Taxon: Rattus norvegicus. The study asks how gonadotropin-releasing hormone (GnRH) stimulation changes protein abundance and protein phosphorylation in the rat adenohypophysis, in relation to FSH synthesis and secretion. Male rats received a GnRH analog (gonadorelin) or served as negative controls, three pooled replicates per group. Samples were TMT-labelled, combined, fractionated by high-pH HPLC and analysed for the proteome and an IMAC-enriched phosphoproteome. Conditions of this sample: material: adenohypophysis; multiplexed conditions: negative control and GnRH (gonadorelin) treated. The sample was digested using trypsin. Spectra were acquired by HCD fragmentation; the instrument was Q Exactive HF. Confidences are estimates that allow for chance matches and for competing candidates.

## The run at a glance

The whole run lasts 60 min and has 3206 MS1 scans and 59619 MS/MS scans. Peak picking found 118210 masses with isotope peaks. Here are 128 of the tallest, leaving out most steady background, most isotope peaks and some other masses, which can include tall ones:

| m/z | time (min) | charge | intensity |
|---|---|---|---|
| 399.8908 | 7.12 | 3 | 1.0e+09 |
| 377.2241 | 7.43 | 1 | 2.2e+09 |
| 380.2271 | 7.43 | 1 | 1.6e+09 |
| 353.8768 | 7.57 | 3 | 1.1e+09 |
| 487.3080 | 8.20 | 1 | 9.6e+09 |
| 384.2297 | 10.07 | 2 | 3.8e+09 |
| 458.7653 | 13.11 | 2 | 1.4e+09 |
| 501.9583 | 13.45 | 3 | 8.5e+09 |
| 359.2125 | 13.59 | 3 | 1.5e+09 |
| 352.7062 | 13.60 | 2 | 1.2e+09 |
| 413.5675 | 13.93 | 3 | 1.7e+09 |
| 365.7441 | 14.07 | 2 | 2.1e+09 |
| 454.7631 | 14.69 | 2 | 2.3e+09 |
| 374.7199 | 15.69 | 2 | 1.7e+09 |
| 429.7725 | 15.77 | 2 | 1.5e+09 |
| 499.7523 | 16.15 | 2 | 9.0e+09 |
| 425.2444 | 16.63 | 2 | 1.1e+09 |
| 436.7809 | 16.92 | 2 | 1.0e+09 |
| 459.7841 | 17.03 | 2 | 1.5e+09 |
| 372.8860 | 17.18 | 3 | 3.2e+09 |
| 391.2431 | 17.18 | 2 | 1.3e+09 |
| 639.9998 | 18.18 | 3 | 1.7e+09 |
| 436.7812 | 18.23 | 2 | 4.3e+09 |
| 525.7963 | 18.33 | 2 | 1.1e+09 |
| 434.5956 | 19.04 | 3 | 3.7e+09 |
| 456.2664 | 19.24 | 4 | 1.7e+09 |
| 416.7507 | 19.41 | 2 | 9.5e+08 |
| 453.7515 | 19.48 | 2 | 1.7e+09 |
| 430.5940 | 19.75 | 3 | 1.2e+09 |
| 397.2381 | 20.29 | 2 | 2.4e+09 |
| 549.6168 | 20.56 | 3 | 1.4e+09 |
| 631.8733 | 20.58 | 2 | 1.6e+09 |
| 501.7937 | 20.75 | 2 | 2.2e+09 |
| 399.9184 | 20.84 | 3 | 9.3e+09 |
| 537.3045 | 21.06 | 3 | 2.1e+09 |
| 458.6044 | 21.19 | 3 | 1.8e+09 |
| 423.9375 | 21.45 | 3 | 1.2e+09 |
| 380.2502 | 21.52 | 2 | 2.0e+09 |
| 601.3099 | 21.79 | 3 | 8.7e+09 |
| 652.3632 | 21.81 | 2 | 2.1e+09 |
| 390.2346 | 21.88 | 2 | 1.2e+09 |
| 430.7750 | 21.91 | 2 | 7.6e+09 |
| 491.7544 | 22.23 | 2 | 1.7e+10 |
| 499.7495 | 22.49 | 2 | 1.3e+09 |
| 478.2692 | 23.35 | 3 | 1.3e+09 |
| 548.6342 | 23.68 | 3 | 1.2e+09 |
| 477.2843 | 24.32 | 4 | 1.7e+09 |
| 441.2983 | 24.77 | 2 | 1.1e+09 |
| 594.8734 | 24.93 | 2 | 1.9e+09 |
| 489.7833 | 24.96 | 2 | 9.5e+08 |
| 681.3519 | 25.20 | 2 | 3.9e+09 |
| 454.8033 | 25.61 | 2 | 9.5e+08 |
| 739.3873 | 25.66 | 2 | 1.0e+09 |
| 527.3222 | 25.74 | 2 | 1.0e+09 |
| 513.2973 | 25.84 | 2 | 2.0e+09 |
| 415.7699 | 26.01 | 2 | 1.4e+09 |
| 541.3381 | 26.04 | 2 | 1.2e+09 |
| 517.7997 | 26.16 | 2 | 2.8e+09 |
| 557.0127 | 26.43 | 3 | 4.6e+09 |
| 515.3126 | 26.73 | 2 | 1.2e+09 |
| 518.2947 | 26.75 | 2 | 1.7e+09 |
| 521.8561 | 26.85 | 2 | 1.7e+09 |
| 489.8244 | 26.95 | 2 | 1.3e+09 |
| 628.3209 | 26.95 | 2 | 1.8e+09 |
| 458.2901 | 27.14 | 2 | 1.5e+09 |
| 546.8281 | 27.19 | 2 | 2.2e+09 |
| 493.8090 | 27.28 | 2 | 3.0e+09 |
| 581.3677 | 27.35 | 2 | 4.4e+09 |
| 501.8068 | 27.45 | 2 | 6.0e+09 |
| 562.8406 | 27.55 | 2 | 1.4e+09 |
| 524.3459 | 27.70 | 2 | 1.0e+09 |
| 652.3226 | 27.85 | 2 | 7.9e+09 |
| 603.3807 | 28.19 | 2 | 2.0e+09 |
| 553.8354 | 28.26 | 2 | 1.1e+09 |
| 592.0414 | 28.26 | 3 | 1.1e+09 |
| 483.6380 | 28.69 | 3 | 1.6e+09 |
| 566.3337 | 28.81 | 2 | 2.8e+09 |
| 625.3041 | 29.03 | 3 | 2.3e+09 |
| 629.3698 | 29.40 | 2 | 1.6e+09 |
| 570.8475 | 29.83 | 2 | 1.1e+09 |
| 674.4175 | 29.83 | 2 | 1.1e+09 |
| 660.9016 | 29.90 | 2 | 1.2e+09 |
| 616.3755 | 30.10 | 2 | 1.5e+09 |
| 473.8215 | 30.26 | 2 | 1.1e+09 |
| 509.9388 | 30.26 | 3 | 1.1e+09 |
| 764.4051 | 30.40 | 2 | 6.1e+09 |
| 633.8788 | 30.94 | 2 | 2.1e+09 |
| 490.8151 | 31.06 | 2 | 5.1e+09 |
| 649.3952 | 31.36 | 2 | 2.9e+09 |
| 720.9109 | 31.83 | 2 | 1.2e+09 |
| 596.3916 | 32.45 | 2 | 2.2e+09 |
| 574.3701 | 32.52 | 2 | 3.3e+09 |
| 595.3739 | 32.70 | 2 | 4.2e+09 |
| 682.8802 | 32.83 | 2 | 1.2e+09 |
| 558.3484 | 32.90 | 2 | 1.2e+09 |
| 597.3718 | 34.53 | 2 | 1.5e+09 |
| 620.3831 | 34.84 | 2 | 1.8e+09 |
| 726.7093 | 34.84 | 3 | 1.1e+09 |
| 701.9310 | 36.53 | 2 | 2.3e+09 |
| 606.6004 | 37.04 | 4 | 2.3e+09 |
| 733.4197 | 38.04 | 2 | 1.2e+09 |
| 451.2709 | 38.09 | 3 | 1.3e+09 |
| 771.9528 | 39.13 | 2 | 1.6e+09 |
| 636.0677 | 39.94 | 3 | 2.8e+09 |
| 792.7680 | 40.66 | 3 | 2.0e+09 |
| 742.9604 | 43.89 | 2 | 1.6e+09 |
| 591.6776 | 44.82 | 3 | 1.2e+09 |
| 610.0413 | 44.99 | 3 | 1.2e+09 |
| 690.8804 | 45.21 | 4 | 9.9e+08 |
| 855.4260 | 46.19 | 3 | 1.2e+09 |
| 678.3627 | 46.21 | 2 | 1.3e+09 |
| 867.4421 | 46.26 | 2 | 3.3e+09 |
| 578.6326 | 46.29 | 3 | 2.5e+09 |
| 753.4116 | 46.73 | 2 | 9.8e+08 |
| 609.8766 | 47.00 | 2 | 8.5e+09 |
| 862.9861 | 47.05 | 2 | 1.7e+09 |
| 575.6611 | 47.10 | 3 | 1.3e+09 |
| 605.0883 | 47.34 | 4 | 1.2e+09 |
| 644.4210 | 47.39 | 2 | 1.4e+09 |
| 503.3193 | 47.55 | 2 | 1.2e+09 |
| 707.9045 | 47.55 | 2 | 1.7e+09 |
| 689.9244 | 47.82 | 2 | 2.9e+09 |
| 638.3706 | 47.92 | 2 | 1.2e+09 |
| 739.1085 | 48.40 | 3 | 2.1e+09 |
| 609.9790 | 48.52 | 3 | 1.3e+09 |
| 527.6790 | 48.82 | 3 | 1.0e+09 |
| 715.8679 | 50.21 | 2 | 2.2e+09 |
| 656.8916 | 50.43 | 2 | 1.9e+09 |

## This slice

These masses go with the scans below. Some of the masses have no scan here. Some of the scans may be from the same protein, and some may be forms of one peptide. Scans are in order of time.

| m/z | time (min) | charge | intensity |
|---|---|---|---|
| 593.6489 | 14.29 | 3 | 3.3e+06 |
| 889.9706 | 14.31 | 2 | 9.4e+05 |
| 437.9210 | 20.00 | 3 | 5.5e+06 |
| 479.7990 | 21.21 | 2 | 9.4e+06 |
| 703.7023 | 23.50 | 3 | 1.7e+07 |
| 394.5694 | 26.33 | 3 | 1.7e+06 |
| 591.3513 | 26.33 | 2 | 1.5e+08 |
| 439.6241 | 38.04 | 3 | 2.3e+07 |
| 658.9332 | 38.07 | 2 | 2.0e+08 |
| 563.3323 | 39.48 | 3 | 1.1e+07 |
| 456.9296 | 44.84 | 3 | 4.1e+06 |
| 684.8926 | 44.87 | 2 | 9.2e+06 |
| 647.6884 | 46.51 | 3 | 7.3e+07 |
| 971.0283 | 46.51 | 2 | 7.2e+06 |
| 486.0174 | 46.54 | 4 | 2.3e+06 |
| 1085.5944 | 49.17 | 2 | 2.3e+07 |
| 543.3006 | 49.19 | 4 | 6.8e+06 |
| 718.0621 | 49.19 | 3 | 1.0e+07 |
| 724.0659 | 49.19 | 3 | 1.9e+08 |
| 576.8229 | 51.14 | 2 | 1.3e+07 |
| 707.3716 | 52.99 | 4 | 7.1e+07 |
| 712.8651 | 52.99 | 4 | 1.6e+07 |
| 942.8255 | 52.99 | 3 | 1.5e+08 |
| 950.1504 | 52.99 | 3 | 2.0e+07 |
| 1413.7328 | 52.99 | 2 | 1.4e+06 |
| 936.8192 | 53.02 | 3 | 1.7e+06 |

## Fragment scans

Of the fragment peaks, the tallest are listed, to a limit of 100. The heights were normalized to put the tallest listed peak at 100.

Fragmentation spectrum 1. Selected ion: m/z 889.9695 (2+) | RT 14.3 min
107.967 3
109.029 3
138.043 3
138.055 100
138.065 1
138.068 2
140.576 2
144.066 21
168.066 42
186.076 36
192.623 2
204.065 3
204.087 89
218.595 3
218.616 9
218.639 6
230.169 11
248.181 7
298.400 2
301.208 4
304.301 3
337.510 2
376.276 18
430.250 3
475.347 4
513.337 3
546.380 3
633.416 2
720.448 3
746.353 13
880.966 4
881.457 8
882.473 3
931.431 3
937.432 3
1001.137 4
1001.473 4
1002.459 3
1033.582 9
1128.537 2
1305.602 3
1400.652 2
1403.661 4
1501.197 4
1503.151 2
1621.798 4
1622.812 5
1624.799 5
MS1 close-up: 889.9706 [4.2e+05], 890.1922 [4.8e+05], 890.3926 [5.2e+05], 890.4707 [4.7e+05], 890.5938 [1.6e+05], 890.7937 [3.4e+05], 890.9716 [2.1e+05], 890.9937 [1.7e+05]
Peptide candidates:
#1 (tmt)-AENSDGQQSSAVK(tmt) - secure
Protein: MICOS complex subunit Mic25 (Chchd6, D4A7N1)
Labelled peaks: 376.276 is y1 +K(tmt), 475.347 is y2 +V, 546.380 is y3 +A, 633.416 is y4 +S, 720.448 is y5 +S, 1033.582 is y8 +GQQ, 301.208 is b1 +(tmt)-A, 430.250 is b2 +E, 746.353 is b5 +NSD, 931.431 is b7 +GQ, 1403.661 is b12, 880.966 is prec-H2O(2+), 881.457 is prec-NH3(2+), 230.169 is tag ion

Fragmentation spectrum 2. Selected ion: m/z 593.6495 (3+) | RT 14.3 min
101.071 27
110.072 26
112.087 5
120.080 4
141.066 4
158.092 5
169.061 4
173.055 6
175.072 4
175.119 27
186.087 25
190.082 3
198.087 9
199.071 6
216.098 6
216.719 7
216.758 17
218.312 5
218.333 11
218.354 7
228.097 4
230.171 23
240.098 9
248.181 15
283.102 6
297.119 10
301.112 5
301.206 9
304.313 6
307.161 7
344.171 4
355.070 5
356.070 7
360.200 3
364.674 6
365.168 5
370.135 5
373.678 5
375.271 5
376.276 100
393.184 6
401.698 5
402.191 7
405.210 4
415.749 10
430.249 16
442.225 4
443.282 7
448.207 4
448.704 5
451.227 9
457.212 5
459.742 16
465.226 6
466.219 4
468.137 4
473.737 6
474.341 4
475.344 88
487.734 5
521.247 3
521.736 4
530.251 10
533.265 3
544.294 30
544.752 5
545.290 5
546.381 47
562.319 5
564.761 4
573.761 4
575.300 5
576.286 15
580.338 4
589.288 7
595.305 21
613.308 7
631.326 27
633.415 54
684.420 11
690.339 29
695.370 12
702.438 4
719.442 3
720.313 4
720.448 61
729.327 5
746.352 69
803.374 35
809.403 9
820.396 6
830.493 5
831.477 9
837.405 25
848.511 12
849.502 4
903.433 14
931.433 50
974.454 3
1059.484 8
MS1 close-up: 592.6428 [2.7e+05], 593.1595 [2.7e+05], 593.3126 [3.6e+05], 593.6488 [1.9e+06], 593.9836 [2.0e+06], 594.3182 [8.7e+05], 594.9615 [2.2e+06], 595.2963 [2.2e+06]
The same neutral mass as scan 1, in a different charge state and at about the same time. Recurring here: scan 1's b2, b5, b7, y1, y2, y3, y4 and y5.
Peptide candidates:
#1 (tmt)-AENSDGQQSSAVK(tmt) - secure
Protein: MICOS complex subunit Mic25 (Chchd6, D4A7N1)
Labelled peaks: 376.276 is y1 +K(tmt), 475.344 is y2 +V, 546.381 is y3 +A, 633.415 is y4 +S, 720.448 is y5 +S, 848.511 is y6 +Q, 301.206 is b1 +(tmt)-A, 430.249 is b2 +E, 544.294 is b3 +N, 631.326 is b4 +S, 746.352 is b5 +D, 803.374 is b6 +G, 931.433 is b7 +Q, 1059.484 is b8 +Q, 702.438 is y5-H2O, 830.493 is y6-H2O, 831.477 is y6-NH3, 415.749 is y6-H2O(2+), 729.327 is b5-NH3, 903.433 is a7, 158.092 is int. GQ-CO, 173.055 is int. DG, 175.072 is int. SS, 186.087 is int. GQ, 198.087 is int. QS-H2O, 216.098 is int. QS, 301.112 is int. DGQ, 101.071 is imm(Q), 230.171 is tag ion

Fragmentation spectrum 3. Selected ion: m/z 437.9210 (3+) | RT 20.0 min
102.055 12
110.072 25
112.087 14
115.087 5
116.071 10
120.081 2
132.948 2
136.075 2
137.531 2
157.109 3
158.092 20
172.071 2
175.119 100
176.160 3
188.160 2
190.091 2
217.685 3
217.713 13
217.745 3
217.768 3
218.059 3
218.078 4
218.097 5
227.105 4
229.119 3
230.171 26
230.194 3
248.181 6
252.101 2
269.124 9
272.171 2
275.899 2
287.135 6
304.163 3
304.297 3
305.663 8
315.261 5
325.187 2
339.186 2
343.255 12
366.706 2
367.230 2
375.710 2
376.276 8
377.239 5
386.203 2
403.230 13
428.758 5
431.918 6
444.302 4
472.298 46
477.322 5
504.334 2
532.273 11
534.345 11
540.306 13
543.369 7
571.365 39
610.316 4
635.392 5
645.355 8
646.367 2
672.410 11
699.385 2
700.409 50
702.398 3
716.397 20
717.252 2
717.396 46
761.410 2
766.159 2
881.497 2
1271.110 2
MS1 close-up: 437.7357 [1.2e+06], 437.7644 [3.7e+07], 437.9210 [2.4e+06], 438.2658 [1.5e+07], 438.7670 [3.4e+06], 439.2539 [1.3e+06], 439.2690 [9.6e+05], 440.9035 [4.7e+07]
Peptide candidates:
#1 (tmt)-FYHTGTK(tmt) - probable
Protein: RCG27247 (Zc3h8, Q6AYB0)
Labelled peaks: 376.276 is y1 +K(tmt), 477.322 is y2 +T, 534.345 is y3 +G, 635.392 is y4 +T, 377.239 is b1 +(tmt)-F, 540.306 is b2 +Y, 339.186 is b3(2+) +H, 431.918 is prec-H2O(3+), 110.072 is imm(H), 120.081 is imm(F), 136.075 is imm(Y), 230.171 is tag ion

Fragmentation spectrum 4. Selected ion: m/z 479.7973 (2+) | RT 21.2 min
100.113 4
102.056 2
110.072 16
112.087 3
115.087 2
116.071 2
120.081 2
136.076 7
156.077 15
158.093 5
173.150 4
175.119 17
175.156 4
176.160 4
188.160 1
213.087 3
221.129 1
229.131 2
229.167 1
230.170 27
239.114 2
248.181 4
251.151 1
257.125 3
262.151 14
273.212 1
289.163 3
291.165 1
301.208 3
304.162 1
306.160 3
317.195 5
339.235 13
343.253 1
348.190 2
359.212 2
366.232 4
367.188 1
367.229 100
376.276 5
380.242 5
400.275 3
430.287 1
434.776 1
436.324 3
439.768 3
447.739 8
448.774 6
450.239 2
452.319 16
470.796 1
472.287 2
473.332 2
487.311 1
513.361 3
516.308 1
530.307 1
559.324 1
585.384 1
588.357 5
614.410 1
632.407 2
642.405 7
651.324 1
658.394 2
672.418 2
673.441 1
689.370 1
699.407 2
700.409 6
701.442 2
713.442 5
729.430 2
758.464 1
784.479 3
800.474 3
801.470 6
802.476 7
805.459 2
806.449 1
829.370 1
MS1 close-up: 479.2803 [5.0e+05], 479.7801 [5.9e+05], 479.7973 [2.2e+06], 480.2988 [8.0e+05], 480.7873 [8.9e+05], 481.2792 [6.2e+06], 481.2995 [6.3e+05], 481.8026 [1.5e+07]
Peptide candidates:
#1 (tmt)-AVLQ(deam)AAR - favoured
Protein: Hypoxia up-regulated protein 1 (Hyou1, Q63617), if the peptide is right
Labelled peaks: 175.119 is y1 +R, 317.195 is y3 +AA, 559.324 is y5 +LQ(deam), 658.394 is y6 +V, 301.208 is b1 +(tmt)-A, 400.275 is b2 +V, 513.361 is b3 +L, 642.405 is b4 +Q(deam), 713.442 is b5 +A, 784.479 is b6 +A, 158.093 is y1-NH3, 229.131 is y2-NH3, 273.212 is a1, 614.410 is a4, 470.796 is prec-H2O(2+), 112.087 is imm(R-NH3), 230.170 is tag ion

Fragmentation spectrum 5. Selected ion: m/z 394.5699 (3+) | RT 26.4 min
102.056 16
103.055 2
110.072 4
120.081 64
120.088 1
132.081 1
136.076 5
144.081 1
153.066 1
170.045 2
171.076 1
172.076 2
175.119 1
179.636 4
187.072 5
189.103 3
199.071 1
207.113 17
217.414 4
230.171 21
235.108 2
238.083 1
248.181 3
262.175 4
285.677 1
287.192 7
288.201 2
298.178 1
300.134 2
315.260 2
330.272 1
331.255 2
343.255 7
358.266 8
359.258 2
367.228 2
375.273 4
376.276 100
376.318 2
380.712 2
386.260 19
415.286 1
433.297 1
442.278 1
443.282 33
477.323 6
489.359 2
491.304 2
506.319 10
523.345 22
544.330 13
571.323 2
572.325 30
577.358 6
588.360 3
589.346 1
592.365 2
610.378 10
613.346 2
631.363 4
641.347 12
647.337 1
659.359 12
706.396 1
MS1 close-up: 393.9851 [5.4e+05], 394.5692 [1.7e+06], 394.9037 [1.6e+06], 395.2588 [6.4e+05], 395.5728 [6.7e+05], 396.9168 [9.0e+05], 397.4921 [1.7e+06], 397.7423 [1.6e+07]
Peptide candidates:
#1 (tmt)-GVGESFK(tmt) - secure
Protein: Hypoxia up-regulated protein 1 (Hyou1, Q63617)
Labelled peaks: 376.276 is y1 +K(tmt), 523.345 is y2 +F, 262.175 is y2(2+), 610.378 is y3 +S, 287.192 is b1 +(tmt)-G, 386.260 is b2 +V, 443.282 is b3 +G, 572.325 is b4 +E, 659.359 is b5 +S, 506.319 is y2-NH3, 592.365 is y3-H2O, 641.347 is b5-H2O, 358.266 is a2, 415.286 is a3, 544.330 is a4, 631.363 is a5, 187.072 is int. GE, 207.113 is int. SF-CO, 235.108 is int. SF, 102.056 is imm(E), 120.081 is imm(F), 230.171 is tag ion

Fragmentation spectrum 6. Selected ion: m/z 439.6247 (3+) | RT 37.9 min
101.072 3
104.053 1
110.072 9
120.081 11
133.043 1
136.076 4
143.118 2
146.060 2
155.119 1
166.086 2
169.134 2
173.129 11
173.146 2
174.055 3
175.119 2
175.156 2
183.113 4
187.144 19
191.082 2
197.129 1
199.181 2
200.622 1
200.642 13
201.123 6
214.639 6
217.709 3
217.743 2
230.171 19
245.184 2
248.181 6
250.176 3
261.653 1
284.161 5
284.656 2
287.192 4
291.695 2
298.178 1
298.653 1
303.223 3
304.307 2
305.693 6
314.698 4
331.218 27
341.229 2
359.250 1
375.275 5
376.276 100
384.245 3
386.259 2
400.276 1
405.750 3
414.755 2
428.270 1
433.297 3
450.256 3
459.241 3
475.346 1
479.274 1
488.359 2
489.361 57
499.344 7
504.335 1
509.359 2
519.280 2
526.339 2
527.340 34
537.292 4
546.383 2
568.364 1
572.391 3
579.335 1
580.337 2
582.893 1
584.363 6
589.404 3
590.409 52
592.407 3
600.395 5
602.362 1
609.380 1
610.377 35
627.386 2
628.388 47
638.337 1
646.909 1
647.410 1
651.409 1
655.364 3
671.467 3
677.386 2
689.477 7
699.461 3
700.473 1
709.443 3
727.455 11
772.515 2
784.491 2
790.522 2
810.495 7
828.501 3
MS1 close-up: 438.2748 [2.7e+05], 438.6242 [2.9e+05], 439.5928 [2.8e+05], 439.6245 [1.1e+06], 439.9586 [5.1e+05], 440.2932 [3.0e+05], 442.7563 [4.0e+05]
Peptide candidates:
#1 (tmt)-TPVTVTLK(tmt) - secure
Protein: Hypoxia up-regulated protein 1 (Hyou1, Q63617)
Labelled peaks: 376.276 is y1 +K(tmt), 489.361 is y2 +L, 245.184 is y2(2+), 590.409 is y3 +T, 689.477 is y4 +V, 790.522 is y5 +T, 331.218 is b1 +(tmt)-T, 428.270 is b2 +P, 527.340 is b3 +V, 628.388 is b4 +T, 727.455 is b5 +V, 828.501 is b6 +T, 359.250 is y1-NH3, 287.192 is y3-NH3(2+), 671.467 is y4-H2O, 772.515 is y5-H2O, 610.377 is b4-H2O, 709.443 is b5-H2O, 810.495 is b6-H2O, 303.223 is a1, 400.276 is a2, 499.344 is a3, 600.395 is a4, 699.461 is a5, 169.134 is int. PV-CO, 173.129 is int. VT-CO, 183.113 is int. VT-H2O, 197.129 is int. PV, 201.123 is int. VT, 298.178 is int. PVT, 230.171 is tag ion

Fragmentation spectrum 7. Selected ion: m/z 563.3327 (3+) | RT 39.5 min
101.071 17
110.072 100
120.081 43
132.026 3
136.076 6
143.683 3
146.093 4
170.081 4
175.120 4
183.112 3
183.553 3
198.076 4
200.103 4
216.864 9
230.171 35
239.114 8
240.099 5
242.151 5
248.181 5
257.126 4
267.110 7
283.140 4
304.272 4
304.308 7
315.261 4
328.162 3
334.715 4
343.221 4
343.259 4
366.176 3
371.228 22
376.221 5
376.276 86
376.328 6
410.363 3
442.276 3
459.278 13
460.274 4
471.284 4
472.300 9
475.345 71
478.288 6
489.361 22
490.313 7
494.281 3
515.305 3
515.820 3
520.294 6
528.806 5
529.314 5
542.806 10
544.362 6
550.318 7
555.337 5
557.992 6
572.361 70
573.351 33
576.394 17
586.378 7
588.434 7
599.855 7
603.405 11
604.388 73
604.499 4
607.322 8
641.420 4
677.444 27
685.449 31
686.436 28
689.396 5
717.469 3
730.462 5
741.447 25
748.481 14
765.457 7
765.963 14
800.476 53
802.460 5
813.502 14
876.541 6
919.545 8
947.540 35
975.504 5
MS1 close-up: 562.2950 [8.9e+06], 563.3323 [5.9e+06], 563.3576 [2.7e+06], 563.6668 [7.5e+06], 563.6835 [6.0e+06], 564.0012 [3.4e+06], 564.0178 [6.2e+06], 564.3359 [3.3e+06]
Peptide candidates:
#1 (tmt)-IETINFHEVK(tmt) - secure
Protein: Cleavage and polyadenylation specificity factor subunit 3 (Cpsf3, A6HAV9)
Labelled peaks: 376.276 is y1 +K(tmt), 475.345 is y2 +V, 604.388 is y3 +E, 741.447 is y4 +H, 371.228 is y4(2+), 343.259 is b1 +(tmt)-I, 472.300 is b2 +E, 573.351 is b3 +T, 686.436 is b4 +I, 800.476 is b5 +N, 947.540 is b6 +F, 542.806 is b7(2+) +H, 607.322 is b8(2+) +E, 586.378 is y3-H2O, 555.337 is b3-H2O, 315.261 is a1, 919.545 is a6, 239.114 is int. HE-CO, 267.110 is int. HE, 366.176 is int. HEV, 110.072 is imm(H), 120.081 is imm(F), 230.171 is tag ion

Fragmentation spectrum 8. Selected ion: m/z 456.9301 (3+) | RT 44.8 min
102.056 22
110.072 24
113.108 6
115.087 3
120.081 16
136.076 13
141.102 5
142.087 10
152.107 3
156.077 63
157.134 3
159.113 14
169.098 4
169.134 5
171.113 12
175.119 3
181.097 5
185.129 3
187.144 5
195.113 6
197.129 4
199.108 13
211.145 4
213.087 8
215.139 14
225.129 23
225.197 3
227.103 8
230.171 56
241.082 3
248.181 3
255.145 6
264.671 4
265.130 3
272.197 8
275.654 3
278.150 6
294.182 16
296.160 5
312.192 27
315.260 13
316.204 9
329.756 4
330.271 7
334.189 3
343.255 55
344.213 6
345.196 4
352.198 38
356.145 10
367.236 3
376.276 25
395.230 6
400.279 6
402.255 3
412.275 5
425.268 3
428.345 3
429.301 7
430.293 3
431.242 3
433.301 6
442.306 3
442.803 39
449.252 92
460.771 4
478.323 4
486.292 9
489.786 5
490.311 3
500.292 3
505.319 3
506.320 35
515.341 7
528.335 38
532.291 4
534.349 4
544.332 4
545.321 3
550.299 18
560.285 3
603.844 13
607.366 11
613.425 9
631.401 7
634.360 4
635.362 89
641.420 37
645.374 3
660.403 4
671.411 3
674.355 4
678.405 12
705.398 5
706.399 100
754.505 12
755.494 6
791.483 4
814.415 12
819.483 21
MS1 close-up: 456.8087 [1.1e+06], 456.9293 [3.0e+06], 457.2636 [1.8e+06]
Peptide candidates:
#1 (tmt)-LYEALTPPVH - secure
Protein: Cleavage and polyadenylation specificity factor subunit 3 (Cpsf3, A6HAV9)
Labelled peaks: 156.077 is y1 +H, 255.145 is y2 +V, 352.198 is y3 +P, 449.252 is y4 +P, 225.129 is y4(2+), 550.299 is y5 +T, 275.654 is y5(2+), 343.255 is b1 +(tmt)-L, 506.320 is b2 +Y, 635.362 is b3 +E, 706.399 is b4 +A, 819.483 is b5 +L, 334.189 is y3-H2O, 431.242 is y4-H2O, 532.291 is y5-H2O, 645.374 is y6-H2O, 315.260 is a1, 478.323 is a2, 607.366 is a3, 678.405 is a4, 791.483 is a5, 157.134 is int. AL-CO, 169.134 is int. PV-CO, 171.113 is int. TP-CO, 181.097 is int. TP-H2O, 185.129 is int. AL, 187.144 is int. LT-CO, 195.113 is int. PP, 197.129 is int. PV, 199.108 is int. TP, 215.139 is int. LT, 278.150 is int. TPP-H2O, 294.182 is int. PPV, 296.160 is int. TPP, 312.192 is int. LTP, 395.230 is int. TPPV, 102.056 is imm(E), 110.072 is imm(H), 136.076 is imm(Y), 230.171 is tag ion

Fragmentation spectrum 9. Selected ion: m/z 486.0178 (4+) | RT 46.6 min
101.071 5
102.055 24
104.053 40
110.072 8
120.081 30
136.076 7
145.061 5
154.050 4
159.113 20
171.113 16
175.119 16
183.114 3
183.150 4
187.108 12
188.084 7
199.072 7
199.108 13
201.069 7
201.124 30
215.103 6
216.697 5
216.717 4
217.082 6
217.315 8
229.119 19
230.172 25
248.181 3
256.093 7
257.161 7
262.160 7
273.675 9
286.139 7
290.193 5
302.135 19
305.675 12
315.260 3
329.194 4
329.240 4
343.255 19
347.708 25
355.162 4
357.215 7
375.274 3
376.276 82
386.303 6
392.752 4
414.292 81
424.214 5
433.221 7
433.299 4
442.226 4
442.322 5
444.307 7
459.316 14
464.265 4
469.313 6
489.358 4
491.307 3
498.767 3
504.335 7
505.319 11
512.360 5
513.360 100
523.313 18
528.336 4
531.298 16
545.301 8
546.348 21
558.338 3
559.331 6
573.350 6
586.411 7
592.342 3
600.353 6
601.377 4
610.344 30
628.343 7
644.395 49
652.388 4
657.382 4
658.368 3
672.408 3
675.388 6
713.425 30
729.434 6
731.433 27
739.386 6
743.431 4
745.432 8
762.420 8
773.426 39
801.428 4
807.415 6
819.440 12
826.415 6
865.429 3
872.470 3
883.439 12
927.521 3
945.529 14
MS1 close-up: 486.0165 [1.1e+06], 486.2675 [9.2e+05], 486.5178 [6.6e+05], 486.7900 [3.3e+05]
Peptide candidates:
#1 (tmt)-LAVMSVDLGSESM(ox)K(tmt) - secure
Protein: Hypoxia up-regulated protein 1 (Hyou1, Q63617)
Labelled peaks: 376.276 is y1 +K(tmt), 523.313 is y2 +M(ox), 262.160 is y2(2+), 610.344 is y3 +S, 305.675 is y3(2+), 739.386 is y4 +E, 826.415 is y5 +S, 883.439 is y6 +G, 442.226 is y6(2+), 498.767 is y7(2+) +L, 343.255 is b1 +(tmt)-L, 414.292 is b2 +A, 513.360 is b3 +V, 644.395 is b4 +M, 731.433 is b5 +S, 945.529 is b7 +VD, 459.316 is y2-CH4SO, 546.348 is y3-CH4SO, 273.675 is y3-CH4SO(2+), 675.388 is y4-CH4SO, 762.420 is y5-CH4SO, 819.440 is y6-CH4SO, 865.429 is y6-H2O, 433.221 is y6-H2O(2+), 713.425 is b5-H2O, 927.521 is b7-H2O, 315.260 is a1, 145.061 is int. GS, 159.113 is int. SV-CO, 171.113 is int. AV, 187.108 is int. SV, 199.072 is int. SE-H2O, 201.124 is int. DL-CO, 215.103 is int. VD, 217.082 is int. SE, 229.119 is int. DL, 286.139 is int. DLG, 302.135 is int. SVD, 102.055 is imm(E), 104.053 is imm(M), 230.172 is tag ion

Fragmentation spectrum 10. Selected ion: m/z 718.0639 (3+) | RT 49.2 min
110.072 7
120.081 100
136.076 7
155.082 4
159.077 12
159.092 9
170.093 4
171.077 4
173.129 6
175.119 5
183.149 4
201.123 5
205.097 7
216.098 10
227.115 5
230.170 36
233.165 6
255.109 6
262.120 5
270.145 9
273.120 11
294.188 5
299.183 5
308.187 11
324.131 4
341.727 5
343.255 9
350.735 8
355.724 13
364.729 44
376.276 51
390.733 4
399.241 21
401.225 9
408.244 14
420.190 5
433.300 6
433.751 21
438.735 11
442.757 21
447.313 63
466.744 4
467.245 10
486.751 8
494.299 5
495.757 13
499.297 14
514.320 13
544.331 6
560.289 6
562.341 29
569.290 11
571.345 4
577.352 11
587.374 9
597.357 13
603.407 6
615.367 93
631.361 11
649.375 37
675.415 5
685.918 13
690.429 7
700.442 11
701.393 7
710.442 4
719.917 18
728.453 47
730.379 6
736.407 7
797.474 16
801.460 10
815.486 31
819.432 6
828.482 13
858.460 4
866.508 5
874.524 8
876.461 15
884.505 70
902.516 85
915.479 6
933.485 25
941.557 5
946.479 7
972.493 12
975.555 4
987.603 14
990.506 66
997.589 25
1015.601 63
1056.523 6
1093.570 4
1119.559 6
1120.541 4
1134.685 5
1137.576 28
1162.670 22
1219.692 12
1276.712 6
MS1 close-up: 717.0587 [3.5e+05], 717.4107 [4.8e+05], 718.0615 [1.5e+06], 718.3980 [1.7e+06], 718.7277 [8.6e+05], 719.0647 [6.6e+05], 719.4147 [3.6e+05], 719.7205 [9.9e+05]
Peptide candidates:
#1 (tmt)-LGNTISSLFGGGT(-h2o)SSDAK(tmt) - probable
Protein: Hypoxia up-regulated protein 1 (Hyou1, Q63617)
Labelled peaks: 376.276 is y1 +K(tmt), 447.313 is y2 +A, 562.341 is y3 +D, 649.375 is y4 +S, 736.407 is y5 +S, 876.461 is y7 +GT(-h2o), 438.735 is y7(2+), 933.485 is y8 +G, 467.245 is y8(2+), 990.506 is y9 +G, 495.757 is y9(2+), 1137.576 is y10 +F, 569.290 is y10(2+), 343.255 is b1 +(tmt)-L, 514.320 is b3 +GN, 615.367 is b4 +T, 728.453 is b5 +I, 815.486 is b6 +S, 902.516 is b7 +S, 1015.601 is b8 +L, 1162.670 is b9 +F, 1219.692 is b10 +G, 1276.712 is b11 +G, 544.331 is y3-H2O, 631.361 is y4-H2O, 858.460 is y7-H2O, 915.479 is y8-H2O, 972.493 is y9-H2O, 486.751 is y9-H2O(2+), 1119.559 is y10-H2O, 1120.541 is y10-NH3, 560.289 is y10-H2O(2+), 597.357 is b4-H2O, 710.442 is b5-H2O, 797.474 is b6-H2O, 884.505 is b7-H2O, 997.589 is b8-H2O, 587.374 is a4, 874.524 is a7, 987.603 is a8, 171.077 is int. T(-h2o)S, 173.129 is int. IS-CO, 201.123 is int. IS, 205.097 is int. FG, 216.098 is int. NT, 255.109 is int. GGGT(-h2o), 262.120 is int. FGG, 273.120 is int. GNT, 120.081 is imm(F), 230.170 is tag ion

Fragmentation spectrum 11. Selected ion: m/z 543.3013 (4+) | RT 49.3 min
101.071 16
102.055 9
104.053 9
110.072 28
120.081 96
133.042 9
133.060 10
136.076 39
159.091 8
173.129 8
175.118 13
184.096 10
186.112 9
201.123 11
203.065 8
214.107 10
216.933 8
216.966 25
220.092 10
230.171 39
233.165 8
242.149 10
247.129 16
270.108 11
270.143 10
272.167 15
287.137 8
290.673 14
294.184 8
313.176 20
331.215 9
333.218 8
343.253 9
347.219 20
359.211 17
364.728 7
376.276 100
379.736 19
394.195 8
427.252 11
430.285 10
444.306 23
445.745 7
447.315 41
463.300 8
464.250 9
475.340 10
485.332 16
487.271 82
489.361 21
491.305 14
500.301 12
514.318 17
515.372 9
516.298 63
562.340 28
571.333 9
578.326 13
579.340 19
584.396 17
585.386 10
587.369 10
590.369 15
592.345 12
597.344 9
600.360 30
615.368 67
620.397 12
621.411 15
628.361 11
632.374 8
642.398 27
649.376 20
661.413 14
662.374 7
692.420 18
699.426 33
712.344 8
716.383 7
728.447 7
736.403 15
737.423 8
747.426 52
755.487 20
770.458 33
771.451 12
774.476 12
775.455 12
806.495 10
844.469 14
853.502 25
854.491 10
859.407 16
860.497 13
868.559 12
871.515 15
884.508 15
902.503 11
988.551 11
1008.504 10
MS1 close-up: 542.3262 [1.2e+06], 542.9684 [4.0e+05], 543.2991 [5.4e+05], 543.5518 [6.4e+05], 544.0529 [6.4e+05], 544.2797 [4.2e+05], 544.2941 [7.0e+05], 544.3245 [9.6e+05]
Relative to scan 10, the neutral mass is about 18.01 Da heavier. The peaks in common include scan 10's b4, b5, b7, y1, y2, y3, y4 and y5. Shifted by that mass: scan 10's y9 to 1008.504.
Peptide candidates:
#1 (tmt)-LGNTISSLFGGGTSSDAK(tmt) - secure
Protein: Hypoxia up-regulated protein 1 (Hyou1, Q63617)
Labelled peaks: 376.276 is y1 +K(tmt), 447.315 is y2 +A, 562.340 is y3 +D, 649.376 is y4 +S, 736.403 is y5 +S, 1008.504 is y9, 343.253 is b1 +(tmt)-L, 514.318 is b3 +GN, 615.368 is b4 +T, 728.447 is b5 +I, 902.503 is b7 +SS, 430.285 is y2-NH3, 597.344 is b4-H2O, 884.508 is b7-H2O, 587.369 is a4, 120.081 is imm(F), 230.171 is tag ion

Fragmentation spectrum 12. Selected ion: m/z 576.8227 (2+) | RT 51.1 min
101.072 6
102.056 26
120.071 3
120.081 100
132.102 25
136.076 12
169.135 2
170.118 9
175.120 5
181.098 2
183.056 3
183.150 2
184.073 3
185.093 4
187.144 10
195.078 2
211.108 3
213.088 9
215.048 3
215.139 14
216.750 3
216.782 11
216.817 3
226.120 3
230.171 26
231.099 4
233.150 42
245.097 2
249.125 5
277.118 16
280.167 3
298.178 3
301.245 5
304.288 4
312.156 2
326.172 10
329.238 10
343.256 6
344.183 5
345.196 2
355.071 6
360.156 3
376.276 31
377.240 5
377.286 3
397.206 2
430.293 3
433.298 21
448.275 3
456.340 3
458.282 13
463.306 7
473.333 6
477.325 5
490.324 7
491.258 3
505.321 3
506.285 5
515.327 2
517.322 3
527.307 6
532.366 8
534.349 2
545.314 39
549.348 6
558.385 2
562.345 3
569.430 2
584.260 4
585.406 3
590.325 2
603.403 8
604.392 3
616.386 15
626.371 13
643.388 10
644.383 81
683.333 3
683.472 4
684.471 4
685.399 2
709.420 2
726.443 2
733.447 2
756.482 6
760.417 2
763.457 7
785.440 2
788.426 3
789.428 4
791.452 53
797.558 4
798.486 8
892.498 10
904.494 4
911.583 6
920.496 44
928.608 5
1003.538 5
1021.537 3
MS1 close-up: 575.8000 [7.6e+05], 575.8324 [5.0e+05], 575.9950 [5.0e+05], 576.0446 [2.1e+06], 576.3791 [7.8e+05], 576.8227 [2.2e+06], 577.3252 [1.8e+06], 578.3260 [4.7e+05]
Peptide candidates:
#1 (tmt)-VESVFETL - secure
Protein: Hypoxia up-regulated protein 1 (Hyou1, Q63617)
Labelled peaks: 132.102 is y1 +L, 233.150 is y2 +T, 329.238 is b1 +(tmt)-V, 458.282 is b2 +E, 545.314 is b3 +S, 644.383 is b4 +V, 791.452 is b5 +F, 920.496 is b6 +E, 1021.537 is b7 +T, 215.139 is y2-H2O, 344.183 is y3-H2O, 590.325 is y5-H2O, 527.307 is b3-H2O, 626.371 is b4-H2O, 1003.538 is b7-H2O, 301.245 is a1, 517.322 is a3, 616.386 is a4, 763.457 is a5, 892.498 is a6, 213.088 is int. ET-H2O, 231.099 is int. ET, 249.125 is int. FE-CO, 277.118 is int. FE, 102.056 is imm(E), 120.081 is imm(F), 230.171 is tag ion

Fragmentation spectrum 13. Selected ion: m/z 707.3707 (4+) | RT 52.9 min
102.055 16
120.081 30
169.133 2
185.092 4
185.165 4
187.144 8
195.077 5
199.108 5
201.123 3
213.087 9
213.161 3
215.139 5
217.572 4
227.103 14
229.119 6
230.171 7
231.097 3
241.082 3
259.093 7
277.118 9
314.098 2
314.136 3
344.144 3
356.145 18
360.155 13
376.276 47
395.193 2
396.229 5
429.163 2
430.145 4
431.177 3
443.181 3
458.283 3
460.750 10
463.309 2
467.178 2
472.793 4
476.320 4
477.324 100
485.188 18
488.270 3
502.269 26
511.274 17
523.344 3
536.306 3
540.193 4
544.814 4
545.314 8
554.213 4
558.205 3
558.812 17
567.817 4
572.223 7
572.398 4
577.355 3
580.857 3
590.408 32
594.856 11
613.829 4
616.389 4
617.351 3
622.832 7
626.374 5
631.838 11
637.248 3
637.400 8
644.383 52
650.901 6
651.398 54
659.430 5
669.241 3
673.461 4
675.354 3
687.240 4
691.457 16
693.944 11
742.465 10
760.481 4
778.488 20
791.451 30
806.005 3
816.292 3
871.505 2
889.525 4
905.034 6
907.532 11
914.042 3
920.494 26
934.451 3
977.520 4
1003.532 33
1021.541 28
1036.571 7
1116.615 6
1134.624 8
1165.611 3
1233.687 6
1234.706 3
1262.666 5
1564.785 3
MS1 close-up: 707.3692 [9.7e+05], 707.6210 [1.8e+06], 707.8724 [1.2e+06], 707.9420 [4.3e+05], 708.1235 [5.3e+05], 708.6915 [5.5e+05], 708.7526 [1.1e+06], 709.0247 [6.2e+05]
Relative to scan 12, this peptide measures about 1673.82 Da heavier. Recurring here: that scan's b2, b3, b4, b5, b6 and b7.
Peptide candidates:
#1 (tmt)-VESVFETLVEDSPEEESTLTK(tmt) - secure
Protein: Hypoxia up-regulated protein 1 (Hyou1, Q63617)
Labelled peaks: 376.276 is y1 +K(tmt), 477.324 is y2 +T, 590.408 is y3 +L, 691.457 is y4 +T, 778.488 is y5 +S, 907.532 is y6 +E, 1036.571 is y7 +E, 1165.611 is y8 +E, 1262.666 is y9 +P, 631.838 is y9(2+), 675.354 is y10(2+) +S, 458.283 is b2 +(tmt)-VE, 545.314 is b3 +S, 644.383 is b4 +V, 791.451 is b5 +F, 920.494 is b6 +E, 1021.541 is b7 +T, 1134.624 is b8 +L, 1233.687 is b9 +V, 1564.785 is b12 +EDS, 572.398 is y3-H2O, 760.481 is y5-H2O, 889.525 is y6-H2O, 622.832 is y9-H2O(2+), 626.374 is b4-H2O, 1003.532 is b7-H2O, 1116.615 is b8-H2O, 616.389 is a4, 185.092 is int. SP, 185.165 is int. LV-CO, 187.144 is int. TL-CO, 199.108 is int. PE-CO, 201.123 is int. VE-CO, 213.087 is int. ET-H2O, 213.161 is int. LV, 215.139 is int. TL, 227.103 is int. PE, 229.119 is int. VE, 231.097 is int. ET, 241.082 is int. EE-H2O, 259.093 is int. EE, 277.118 is int. FE, 314.136 is int. SPE, 344.144 is int. VED, 356.145 is int. PEE, 429.163 is int. EDSP, 431.177 is int. VEDS, 443.181 is int. SPEE, 485.188 is int. PEEE, 572.223 is int. PEEES, 102.055 is imm(E), 120.081 is imm(F), 230.171 is tag ion

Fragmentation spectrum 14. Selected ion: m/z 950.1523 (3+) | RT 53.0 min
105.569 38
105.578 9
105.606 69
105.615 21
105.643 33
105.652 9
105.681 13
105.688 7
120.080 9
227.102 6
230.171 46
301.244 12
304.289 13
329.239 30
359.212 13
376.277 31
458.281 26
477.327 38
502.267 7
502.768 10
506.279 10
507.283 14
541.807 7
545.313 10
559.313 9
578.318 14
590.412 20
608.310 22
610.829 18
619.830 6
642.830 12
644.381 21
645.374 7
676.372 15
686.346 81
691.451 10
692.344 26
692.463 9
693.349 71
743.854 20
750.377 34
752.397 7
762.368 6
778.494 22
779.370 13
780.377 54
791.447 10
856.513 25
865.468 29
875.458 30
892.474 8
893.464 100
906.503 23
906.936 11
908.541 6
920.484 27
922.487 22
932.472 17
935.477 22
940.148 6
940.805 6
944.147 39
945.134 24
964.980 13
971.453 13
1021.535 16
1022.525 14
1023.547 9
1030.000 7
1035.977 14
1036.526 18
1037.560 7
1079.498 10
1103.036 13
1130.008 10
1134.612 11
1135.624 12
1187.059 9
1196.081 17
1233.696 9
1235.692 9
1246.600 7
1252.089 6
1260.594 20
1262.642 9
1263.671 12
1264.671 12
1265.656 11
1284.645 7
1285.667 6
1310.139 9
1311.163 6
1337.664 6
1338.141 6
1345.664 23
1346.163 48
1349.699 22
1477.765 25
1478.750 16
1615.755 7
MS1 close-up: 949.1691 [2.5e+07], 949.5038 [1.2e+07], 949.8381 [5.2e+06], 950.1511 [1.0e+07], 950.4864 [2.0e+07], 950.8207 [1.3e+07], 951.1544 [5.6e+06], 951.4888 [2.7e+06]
Relative to scan 13, the neutral mass is about 21.98 Da heavier. Recurring here: scan 13's b7, b8, b9, y1, y2, y3, y4 and y5. Moved by the same mass, divided by the ion's charge: scan 13's y9 to 1284.645, y9(2+) to 642.830, y10(2+) to 686.346.
Peptide candidates:
#1 (tmt)-VESVFETLVEDSPEEESTLTK(tmt) plus a sodium ion in place of a proton (+21.982 Da), site not determined - probable
Protein: Hypoxia up-regulated protein 1 (Hyou1, Q63617)
Labelled peaks: 376.277 is y1 +K(tmt), 477.327 is y2 +T, 590.412 is y3 +L, 691.451 is y4 +T, 778.494 is y5 +S, 1284.645 is y9, 642.830 is y9(2+), 686.346 is y10(2+) +S, 743.854 is y11(2+) +D, 1615.755 is y12 +E, 964.980 is y15(2+) +TLV, 1103.036 is y17(2+) +FE, 1196.081 is y19(2+) +SV, 1260.594 is y20(2+) +E, 329.239 is b1 +(tmt)-V, 458.281 is b2 +E, 545.313 is b3 +S, 644.381 is b4 +V, 791.447 is b5 +F, 920.484 is b6 +E, 1021.535 is b7 +T, 1134.612 is b8 +L, 1233.696 is b9 +V, 1477.765 is b11 +ED, 1187.059 is y19-H2O(2+), 1252.089 is y20-NH3(2+), 301.244 is a1, 944.147 is prec-H2O(3+), 120.080 is imm(F), 230.171 is tag ion, 1135.624 is b8 13C

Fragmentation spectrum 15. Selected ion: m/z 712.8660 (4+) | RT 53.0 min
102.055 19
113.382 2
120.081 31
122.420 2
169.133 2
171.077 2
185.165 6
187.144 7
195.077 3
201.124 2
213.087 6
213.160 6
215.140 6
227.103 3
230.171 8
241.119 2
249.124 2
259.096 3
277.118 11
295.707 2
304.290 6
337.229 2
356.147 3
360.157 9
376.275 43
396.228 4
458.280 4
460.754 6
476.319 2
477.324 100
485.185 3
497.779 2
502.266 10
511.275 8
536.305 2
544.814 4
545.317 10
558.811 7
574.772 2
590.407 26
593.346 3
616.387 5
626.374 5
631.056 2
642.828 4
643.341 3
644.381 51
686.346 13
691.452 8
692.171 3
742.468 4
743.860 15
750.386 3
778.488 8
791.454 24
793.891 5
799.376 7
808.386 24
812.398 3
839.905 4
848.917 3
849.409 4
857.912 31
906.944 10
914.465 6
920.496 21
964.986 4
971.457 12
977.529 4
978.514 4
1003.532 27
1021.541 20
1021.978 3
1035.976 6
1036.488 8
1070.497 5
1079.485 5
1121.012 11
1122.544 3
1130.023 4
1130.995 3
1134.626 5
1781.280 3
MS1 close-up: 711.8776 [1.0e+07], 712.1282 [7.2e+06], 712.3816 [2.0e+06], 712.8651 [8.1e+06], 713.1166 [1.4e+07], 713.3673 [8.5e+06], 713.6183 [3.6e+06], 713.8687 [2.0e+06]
Peptide candidates: no peptide assigned

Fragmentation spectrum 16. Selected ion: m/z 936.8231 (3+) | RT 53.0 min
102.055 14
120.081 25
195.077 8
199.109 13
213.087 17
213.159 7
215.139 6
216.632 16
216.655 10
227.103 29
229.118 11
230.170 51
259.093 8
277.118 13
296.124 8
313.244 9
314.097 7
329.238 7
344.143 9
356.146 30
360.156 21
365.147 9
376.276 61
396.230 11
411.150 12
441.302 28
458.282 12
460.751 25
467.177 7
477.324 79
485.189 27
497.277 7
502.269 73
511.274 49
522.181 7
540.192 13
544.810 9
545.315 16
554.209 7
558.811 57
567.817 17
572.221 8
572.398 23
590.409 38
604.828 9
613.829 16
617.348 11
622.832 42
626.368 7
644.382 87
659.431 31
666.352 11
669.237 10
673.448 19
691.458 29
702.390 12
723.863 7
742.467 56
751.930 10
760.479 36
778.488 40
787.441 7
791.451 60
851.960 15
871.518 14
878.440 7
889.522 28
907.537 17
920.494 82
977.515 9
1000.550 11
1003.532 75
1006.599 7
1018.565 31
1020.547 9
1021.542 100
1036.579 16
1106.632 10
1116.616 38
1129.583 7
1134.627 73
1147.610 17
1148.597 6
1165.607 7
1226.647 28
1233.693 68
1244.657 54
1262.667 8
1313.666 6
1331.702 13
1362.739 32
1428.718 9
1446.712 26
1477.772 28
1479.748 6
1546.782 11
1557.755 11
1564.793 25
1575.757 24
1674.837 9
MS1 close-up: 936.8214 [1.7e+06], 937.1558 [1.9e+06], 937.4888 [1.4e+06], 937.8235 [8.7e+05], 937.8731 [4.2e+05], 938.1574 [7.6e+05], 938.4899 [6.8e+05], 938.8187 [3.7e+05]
Peptide candidates: unidentified

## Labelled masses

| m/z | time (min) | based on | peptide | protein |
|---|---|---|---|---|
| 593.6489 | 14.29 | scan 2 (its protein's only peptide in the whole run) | (tmt)-AENSDGQQSSAVK(tmt) | Chchd6 (rests on one peptide) |
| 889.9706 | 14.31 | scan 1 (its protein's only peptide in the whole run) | (tmt)-AENSDGQQSSAVK(tmt) | Chchd6 (rests on one peptide) |
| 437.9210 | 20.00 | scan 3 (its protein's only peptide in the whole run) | (tmt)-FYHTGTK(tmt) | Zc3h8 (rests on one peptide) |
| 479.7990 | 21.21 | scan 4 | (tmt)-AVLQ(deam)AAR (uncertain) | Hyou1, if the peptide is right |
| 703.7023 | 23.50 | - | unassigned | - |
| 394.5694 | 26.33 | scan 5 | (tmt)-GVGESFK(tmt) | Hyou1 |
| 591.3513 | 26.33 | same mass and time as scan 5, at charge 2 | (tmt)-GVGESFK(tmt) | Hyou1 |
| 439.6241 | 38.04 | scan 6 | (tmt)-TPVTVTLK(tmt) | Hyou1 |
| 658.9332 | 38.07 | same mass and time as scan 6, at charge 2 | (tmt)-TPVTVTLK(tmt) | Hyou1 |
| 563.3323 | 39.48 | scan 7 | (tmt)-IETINFHEVK(tmt) | Cpsf3 |
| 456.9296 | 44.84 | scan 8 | (tmt)-LYEALTPPVH | Cpsf3 |
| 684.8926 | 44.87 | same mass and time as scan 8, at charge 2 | (tmt)-LYEALTPPVH | Cpsf3 |
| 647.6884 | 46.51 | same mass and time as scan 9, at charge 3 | (tmt)-LAVMSVDLGSESM(ox)K(tmt) | Hyou1 |
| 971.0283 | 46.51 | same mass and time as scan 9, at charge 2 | (tmt)-LAVMSVDLGSESM(ox)K(tmt) | Hyou1 |
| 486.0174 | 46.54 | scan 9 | (tmt)-LAVMSVDLGSESM(ox)K(tmt) | Hyou1 |
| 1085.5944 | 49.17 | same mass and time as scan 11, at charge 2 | (tmt)-LGNTISSLFGGGTSSDAK(tmt) | Hyou1 |
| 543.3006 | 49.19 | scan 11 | (tmt)-LGNTISSLFGGGTSSDAK(tmt) | Hyou1 |
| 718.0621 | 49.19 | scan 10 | (tmt)-LGNTISSLFGGGT(-h2o)SSDAK(tmt) | Hyou1 |
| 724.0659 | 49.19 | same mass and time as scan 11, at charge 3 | (tmt)-LGNTISSLFGGGTSSDAK(tmt) | Hyou1 |
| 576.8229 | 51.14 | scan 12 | (tmt)-VESVFETL | Hyou1 |
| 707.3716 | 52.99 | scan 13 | (tmt)-VESVFETLVEDSPEEESTLTK(tmt) | Hyou1 |
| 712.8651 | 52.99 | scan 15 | unassigned | - |
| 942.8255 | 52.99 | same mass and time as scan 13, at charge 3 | (tmt)-VESVFETLVEDSPEEESTLTK(tmt) | Hyou1 |
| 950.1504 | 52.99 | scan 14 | (tmt)-VESVFETLVEDSPEEESTLTK(tmt) with a sodium ion in place of a proton (+21.982 Da); the site is not settled | Hyou1 |
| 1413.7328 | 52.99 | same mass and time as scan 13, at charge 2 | (tmt)-VESVFETLVEDSPEEESTLTK(tmt) | Hyou1 |
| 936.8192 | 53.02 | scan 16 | unassigned | - |

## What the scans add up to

- Scans 5, 6, 9, 10, 11, 12, 13 and 14: 6 peptides of Hypoxia up-regulated protein 1 (Hyou1, Q63617). These scans cover residues 33-46, 68-75, 523-529 and 556-594 of its 999 residues. Scan 4 may belong here too.
- Scans 7 and 8: 2 peptides of Cleavage and polyadenylation specificity factor subunit 3 (Cpsf3, A6HAV9). These scans cover residues 135-144 and 676-685 of its 685 residues.